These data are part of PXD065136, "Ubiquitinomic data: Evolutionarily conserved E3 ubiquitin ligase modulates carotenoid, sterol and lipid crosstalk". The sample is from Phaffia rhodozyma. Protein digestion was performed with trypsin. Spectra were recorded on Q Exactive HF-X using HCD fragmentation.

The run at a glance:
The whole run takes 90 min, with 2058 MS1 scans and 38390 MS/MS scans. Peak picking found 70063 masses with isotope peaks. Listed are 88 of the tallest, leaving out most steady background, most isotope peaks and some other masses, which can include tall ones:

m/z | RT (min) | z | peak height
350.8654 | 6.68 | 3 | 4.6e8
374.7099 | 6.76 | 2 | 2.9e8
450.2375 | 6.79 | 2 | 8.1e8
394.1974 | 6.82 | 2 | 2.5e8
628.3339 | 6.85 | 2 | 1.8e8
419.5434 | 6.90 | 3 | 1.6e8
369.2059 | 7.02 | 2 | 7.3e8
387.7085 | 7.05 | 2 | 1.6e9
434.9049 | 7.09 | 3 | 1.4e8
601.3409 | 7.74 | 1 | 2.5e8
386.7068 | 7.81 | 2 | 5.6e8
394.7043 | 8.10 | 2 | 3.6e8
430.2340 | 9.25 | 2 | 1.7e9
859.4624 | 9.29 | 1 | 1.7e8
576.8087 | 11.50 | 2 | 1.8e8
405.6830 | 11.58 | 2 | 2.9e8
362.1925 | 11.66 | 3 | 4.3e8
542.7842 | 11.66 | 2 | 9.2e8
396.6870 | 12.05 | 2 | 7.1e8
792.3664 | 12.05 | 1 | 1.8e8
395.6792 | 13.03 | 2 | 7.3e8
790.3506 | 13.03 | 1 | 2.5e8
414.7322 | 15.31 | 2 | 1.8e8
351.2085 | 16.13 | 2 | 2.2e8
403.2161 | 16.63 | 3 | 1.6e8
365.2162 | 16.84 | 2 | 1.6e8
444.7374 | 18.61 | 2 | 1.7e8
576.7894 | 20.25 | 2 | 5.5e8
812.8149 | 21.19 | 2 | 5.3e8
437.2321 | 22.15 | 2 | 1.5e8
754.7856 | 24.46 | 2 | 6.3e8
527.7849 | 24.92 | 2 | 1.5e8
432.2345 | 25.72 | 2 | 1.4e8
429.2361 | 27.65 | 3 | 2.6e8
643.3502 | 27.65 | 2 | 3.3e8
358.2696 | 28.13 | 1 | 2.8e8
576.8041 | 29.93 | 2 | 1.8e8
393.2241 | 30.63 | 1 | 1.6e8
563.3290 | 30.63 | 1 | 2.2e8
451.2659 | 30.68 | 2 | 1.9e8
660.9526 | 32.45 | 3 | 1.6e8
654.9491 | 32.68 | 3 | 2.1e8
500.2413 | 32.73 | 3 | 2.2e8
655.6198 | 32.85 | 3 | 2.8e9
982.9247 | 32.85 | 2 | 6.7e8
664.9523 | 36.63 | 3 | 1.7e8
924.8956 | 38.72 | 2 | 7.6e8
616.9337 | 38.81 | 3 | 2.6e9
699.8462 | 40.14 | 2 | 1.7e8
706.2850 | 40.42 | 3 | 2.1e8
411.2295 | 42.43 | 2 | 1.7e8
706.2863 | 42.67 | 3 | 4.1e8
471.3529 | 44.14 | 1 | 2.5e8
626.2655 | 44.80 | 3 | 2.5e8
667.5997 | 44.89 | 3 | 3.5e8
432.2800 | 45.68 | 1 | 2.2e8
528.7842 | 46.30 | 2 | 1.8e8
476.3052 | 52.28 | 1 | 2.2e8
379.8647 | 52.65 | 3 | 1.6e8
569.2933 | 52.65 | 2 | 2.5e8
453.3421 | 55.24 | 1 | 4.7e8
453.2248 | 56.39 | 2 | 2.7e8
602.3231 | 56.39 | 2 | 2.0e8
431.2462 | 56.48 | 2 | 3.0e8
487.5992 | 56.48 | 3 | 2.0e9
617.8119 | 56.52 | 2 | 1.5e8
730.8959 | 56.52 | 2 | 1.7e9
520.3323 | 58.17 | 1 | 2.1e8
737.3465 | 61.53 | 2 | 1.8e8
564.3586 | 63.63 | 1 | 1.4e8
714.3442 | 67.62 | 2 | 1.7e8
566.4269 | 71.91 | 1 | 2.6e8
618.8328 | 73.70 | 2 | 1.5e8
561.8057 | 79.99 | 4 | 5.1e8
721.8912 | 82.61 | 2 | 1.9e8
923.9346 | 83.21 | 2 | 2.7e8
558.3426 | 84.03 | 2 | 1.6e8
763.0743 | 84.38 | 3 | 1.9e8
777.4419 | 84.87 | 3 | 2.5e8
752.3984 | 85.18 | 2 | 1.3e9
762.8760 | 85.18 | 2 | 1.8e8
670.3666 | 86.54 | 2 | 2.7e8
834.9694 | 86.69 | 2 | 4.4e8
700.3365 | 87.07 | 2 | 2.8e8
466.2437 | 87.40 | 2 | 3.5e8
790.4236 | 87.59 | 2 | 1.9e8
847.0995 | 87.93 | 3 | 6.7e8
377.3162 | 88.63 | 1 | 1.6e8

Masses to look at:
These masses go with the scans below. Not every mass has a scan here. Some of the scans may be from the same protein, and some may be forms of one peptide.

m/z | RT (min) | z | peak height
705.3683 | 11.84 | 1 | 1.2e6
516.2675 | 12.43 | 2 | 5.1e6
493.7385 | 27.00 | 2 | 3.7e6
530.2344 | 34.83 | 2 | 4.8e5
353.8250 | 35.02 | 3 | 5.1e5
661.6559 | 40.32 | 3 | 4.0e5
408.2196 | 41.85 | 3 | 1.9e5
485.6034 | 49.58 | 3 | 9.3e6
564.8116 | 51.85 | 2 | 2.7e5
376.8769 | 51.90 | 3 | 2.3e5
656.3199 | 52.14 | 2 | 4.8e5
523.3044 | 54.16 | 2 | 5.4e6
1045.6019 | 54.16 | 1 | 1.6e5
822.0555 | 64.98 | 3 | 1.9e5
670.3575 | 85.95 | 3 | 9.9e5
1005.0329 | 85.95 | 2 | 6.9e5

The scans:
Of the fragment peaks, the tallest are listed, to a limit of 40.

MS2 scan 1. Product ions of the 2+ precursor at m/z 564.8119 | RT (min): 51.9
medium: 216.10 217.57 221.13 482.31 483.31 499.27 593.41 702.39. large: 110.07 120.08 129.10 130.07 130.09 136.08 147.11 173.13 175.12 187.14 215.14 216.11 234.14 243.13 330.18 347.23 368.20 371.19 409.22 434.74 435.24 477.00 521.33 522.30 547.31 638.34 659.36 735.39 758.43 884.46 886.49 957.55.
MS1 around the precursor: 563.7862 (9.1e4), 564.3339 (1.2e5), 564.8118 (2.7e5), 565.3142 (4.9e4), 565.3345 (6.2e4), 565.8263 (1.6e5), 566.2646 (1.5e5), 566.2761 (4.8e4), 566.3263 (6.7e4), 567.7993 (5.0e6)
First choice: LEQVHIFSR (99%)
Ion assignments: 659.36 is y5, 175.12 is y1, 215.14 is a2, 120.08 is immonium F, 886.49 is y7, 409.22 is y3, 110.07 is immonium H, 371.19 is b3, 758.43 is y6, 434.74 is y7-H2O(2+), 522.30 is y4, 243.13 is b2, 330.18 is y5(2+), 435.24 is y7-NH3(2+), 499.27 is y8-H2O(2+), 702.39 is b6-H2O

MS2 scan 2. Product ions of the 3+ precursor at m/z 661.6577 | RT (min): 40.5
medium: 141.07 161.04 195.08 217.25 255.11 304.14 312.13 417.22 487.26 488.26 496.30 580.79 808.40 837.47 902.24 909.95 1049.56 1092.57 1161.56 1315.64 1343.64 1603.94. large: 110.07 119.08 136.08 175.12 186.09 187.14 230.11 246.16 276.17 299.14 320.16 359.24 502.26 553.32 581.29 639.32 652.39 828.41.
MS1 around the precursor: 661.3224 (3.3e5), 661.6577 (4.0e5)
First choice: YYNQRPSYASLHPETR isolated at M+1 (90%)
Ion assignments: 502.26 is y4, 136.08 is immonium Y, 110.07 is immonium H, 175.12 is y1, 828.41 is y14(2+), 276.17 is y2, 299.14 is a2, 581.29 is y10(2+) isotope, 639.32 is y5, 320.16 is y5(2+), 1343.64 is b11, 909.95 is y15(2+), 1315.64 is a11, 580.79 is y10(2+)

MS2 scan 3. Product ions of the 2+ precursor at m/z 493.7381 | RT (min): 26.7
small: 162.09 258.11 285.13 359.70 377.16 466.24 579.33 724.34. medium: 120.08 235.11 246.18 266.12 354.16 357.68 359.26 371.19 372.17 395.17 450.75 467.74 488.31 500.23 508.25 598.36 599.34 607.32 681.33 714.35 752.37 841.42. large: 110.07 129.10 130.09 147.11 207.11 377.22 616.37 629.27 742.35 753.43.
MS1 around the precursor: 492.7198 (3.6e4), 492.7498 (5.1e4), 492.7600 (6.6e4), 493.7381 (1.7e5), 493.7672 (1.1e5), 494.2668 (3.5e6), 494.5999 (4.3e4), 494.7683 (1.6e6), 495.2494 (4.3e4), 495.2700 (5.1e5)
First choice: SFASQGAYR (60%)
Ion assignments: 207.11 is a2, 752.37 is y7, 235.11 is b2, 120.08 is immonium F, 681.33 is y6, 466.24 is y4
Apparently also in the isolation window: SFHQELVK (2+), giving 147.11 is y1, 246.18 is y2, 359.26 is y3, 372.17 is b3, 488.31 is y4, 500.23 is b4, 616.37 is y5, 629.27 is b5, 742.35 is b6, 753.43 is y6, 841.42 is b7

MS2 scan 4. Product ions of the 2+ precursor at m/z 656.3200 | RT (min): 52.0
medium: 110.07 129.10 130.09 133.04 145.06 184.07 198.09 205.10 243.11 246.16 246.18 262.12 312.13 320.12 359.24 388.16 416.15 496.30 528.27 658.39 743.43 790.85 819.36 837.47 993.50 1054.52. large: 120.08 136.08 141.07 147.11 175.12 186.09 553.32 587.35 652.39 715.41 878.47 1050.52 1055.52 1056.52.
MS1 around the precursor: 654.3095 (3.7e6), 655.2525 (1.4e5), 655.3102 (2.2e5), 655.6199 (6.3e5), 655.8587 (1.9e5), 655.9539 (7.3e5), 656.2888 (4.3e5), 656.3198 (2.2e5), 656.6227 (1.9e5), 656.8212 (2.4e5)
First choice: GGFGDYGAGGQVVK (99%)
Ion assignments: 120.08 is immonium F, 715.41 is y8, 136.08 is immonium Y, 878.47 is y9, 587.35 is y6, 1050.52 is y11, 147.11 is y1, 320.12 is int FGD, 129.10 is y1-H2O, 993.50 is y10, 658.39 is y7, 262.12 is b3, 416.15 is b5-H2O, 246.18 is y2, 130.09 is y1-NH3, 205.10 is int GF
Apparently also in the isolation window: GGAGSGGGSC[+57.0215]YGC[+57.0215]GQVGHLAR (3+), giving 175.12 is y1, 186.09 is b3, 243.11 is b4, 246.16 is y2, 359.24 is y3, 496.30 is y4, 553.32 is y5, 652.39 is y6, 837.47 is y8, 1054.52 is y10

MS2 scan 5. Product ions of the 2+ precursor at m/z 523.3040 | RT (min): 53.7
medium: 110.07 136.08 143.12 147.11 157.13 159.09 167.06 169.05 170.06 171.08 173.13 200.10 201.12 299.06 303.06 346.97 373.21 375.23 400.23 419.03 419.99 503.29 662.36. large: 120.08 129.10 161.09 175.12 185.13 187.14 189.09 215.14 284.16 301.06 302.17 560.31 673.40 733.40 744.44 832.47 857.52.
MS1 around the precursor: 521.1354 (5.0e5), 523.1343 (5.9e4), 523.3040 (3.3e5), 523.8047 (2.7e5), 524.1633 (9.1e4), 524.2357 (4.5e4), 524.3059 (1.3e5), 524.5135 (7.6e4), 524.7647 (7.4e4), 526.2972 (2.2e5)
First choice: TSLALGQSLR (99%)
Ion assignments: 744.44 is y7, 560.31 is y5, 673.40 is y6, 284.16 is b3-H2O, 857.52 is y8, 189.09 is b2, 175.12 is y1, 302.17 is b3, 161.09 is a2, 185.13 is int LA, 373.21 is b4, 173.13 is int SL-CO, 157.13 is int LA-CO, 375.23 is y3, 201.12 is int SL, 171.08 is b2-H2O, 503.29 is y4

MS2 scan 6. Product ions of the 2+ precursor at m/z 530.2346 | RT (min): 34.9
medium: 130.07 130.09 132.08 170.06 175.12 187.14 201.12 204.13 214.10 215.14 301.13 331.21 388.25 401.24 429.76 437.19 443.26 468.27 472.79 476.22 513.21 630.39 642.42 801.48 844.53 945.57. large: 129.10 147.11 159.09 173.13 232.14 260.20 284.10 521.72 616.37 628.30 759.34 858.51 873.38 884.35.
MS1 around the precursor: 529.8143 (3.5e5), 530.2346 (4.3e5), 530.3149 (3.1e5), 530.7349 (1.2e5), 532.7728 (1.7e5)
First choice: WNMC[+57.0215]HVGR (99%)
Ion assignments: 159.09 is immonium W, 521.72 is p-NH3(2+), 759.34 is y6, 628.30 is y5, 873.38 is y7, 232.14 is y2, 284.10 is b2-NH3, 301.13 is b2, 468.27 is y4, 331.21 is y3, 175.12 is y1, 437.19 is y7(2+)

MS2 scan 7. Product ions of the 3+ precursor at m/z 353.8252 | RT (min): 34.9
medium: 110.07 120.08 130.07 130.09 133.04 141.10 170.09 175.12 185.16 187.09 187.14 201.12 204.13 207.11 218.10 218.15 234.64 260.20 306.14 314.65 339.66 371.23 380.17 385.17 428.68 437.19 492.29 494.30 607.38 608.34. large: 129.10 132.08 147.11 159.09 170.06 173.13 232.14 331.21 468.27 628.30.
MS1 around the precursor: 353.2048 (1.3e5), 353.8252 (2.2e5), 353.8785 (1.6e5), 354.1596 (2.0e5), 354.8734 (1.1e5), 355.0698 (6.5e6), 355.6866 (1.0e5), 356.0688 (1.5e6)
Same neutral mass as scan 6, in a different charge state and at about the same time. Recurring here: that scan's y1, y2, y3, y4, y5 and y7(2+).
First choice: WNMC[+57.0215]HVGR (99%)
Ion assignments: 159.09 is immonium W, 628.30 is y5, 331.21 is y3, 468.27 is y4, 232.14 is y2, 110.07 is immonium H, 175.12 is y1, 314.65 is y5(2+), 234.64 is y4(2+), 428.68 is y7-NH3(2+), 133.04 is immonium C(cam), 380.17 is y6(2+), 437.19 is y7(2+), 306.14 is y5-NH3(2+)

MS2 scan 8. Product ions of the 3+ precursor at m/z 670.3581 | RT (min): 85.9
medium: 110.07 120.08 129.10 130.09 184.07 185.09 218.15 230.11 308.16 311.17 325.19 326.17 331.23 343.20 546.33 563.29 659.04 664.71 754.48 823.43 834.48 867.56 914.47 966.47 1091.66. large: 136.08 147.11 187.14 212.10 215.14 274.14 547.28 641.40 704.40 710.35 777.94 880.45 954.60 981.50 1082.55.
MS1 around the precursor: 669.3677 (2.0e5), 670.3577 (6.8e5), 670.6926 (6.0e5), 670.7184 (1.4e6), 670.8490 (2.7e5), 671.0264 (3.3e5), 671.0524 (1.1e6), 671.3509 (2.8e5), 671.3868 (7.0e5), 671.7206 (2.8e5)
First choice: TIETLQQITTGLYPSSTR (90%)
Ion assignments: 547.28 is y5, 187.14 is a2, 710.35 is y6, 136.08 is immonium Y, 215.14 is b2, 880.45 is y8, 1082.55 is y10, 981.50 is y9, 274.14 is y5(2+), 326.17 is b3-H2O, 185.09 is int PS, 823.43 is y7
Apparently also in the isolation window: QTLLFTSQHSLLPNVLAK (3+), giving 147.11 is y1, 218.15 is y2, 230.11 is b2, 331.23 is y3, 343.20 is b3, 641.40 is y6, 704.40 is b6, 754.48 is y7, 867.56 is y8, 954.60 is y9, 1091.66 is y10

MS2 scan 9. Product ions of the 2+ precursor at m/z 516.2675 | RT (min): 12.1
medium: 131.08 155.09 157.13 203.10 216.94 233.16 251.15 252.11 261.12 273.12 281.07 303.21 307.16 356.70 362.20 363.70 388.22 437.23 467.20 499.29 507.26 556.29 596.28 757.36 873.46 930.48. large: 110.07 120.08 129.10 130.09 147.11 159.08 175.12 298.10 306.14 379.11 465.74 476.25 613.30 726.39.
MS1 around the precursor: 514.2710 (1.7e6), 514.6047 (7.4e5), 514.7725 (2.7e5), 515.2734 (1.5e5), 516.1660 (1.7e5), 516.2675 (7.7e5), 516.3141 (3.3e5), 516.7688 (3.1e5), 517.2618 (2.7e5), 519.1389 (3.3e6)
First choice: TGFIHNSQK (99%)
Ion assignments: 120.08 is immonium F, 613.30 is y5, 129.10 is y1-H2O, 306.14 is b3, 110.07 is immonium H, 726.39 is y6, 159.08 is b2, 476.25 is y4, 147.11 is y1, 465.74 is y8(2+), 130.09 is y1-NH3, 363.70 is y6(2+), 437.23 is y7(2+), 307.16 is y5(2+), 362.20 is y3, 131.08 is a2, 252.11 is int HN, 873.46 is y7, 596.28 is y5-NH3, 507.26 is p-H2O(2+), 930.48 is y8, 757.36 is b7, 467.20 is int HNSQ, 251.15 is int IH, 556.29 is b5

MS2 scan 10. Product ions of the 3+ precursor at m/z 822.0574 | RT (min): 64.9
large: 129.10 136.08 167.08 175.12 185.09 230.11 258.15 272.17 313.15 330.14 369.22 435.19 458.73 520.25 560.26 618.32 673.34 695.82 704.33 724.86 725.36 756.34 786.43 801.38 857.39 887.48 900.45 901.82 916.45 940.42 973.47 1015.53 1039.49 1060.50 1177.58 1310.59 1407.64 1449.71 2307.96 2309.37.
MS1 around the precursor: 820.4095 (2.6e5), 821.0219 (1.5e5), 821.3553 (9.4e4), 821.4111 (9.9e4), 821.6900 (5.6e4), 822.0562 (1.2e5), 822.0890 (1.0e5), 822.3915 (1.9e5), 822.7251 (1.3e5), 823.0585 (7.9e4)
First choice: TPTAEELDTVPSYSGPSNSSTAPR (90%)
Ion assignments: 704.33 is y14(2+), 916.45 is y9, 272.17 is y2, 1060.50 is y11, 973.47 is y10, 136.08 is immonium Y, 940.42 is b9-H2O, 1407.64 is y14, 185.09 is int PS, 801.38 is y8-H2O, 175.12 is y1, 1039.49 is b10-H2O, 458.73 is y9(2+), 167.08 is int PS-H2O, 857.39 is b8, 1310.59 is y13, 695.82 is y14-NH3(2+), 618.32 is y6, 435.19 is int PSYS

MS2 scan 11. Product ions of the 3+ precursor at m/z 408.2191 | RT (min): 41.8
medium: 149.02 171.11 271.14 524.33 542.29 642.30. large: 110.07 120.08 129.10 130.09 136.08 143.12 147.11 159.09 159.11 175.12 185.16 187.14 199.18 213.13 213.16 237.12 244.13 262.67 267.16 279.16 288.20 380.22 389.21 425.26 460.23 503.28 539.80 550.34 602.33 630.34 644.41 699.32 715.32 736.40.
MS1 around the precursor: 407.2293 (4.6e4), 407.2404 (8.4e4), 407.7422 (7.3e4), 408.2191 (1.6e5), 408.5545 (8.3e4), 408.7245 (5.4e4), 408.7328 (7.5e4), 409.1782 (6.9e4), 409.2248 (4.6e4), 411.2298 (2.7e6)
First choice: GSWRPDVHIR (99%)
Ion assignments: 213.13 is y3(2+), 539.80 is y8(2+), 262.67 is y4(2+), 699.32 is b6, 288.20 is y2, 175.12 is y1, 425.26 is y3, 110.07 is immonium H, 159.09 is immonium W, 736.40 is y6, 389.21 is y9(3+), 524.33 is y4

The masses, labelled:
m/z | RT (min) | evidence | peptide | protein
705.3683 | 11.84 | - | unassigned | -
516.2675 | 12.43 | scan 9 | TGFIHNSQK | C2H2-type Zn-finger protein (A0A0F7SME5)
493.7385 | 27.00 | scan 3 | SFASQGAYR (uncertain) | C2H2-type Zn-finger protein (A0A0F7SME5), if the peptide is right
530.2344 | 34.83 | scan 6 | WNMC[+57.0215]HVGR | Lysosomal & prostatic acid phosphatases (A0A0F7SR27)
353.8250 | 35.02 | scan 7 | WNMC[+57.0215]HVGR | Lysosomal & prostatic acid phosphatases (A0A0F7SR27)
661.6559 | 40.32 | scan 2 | YYNQRPSYASLHPETR isolated at M+1 | C2H2-type Zn-finger protein (A0A0F7SME5)
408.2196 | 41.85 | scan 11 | GSWRPDVHIR | Lysosomal & prostatic acid phosphatases (A0A0F7SR27)
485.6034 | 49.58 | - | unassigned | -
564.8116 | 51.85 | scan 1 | LEQVHIFSR | Lysosomal & prostatic acid phosphatases (A0A0F7SR27)
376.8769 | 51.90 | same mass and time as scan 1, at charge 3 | LEQVHIFSR | Lysosomal & prostatic acid phosphatases (A0A0F7SR27)
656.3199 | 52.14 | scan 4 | GGFGDYGAGGQVVK | C2H2-type Zn-finger protein (A0A0F7SME5)
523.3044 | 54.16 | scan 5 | TSLALGQSLR | Lysosomal & prostatic acid phosphatases (A0A0F7SR27)
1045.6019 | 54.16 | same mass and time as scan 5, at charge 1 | TSLALGQSLR | Lysosomal & prostatic acid phosphatases (A0A0F7SR27)
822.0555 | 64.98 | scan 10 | TPTAEELDTVPSYSGPSNSSTAPR | C2H2-type Zn-finger protein (A0A0F7SME5)
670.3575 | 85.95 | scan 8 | TIETLQQITTGLYPSSTR | Lysosomal & prostatic acid phosphatases (A0A0F7SR27)
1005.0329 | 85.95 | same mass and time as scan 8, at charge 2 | TIETLQQITTGLYPSSTR | Lysosomal & prostatic acid phosphatases (A0A0F7SR27)

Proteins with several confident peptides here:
- Scans 1, 5, 6, 7, 8 and 11: 5 peptides of Lysosomal & prostatic acid phosphatases (A0A0F7SR27, Phaffia rhodozyma). These scans cover residues 33-41, 60-67, 117-126 and 155-182 of its 431 residues.
- Scans 2, 4, 9 and 10: 4 peptides of C2H2-type Zn-finger protein (A0A0F7SME5, Phaffia rhodozyma). These scans cover residues 163-186, 428-443, 466-479 and 507-515 of its 523 residues. Scan 3 may belong here too.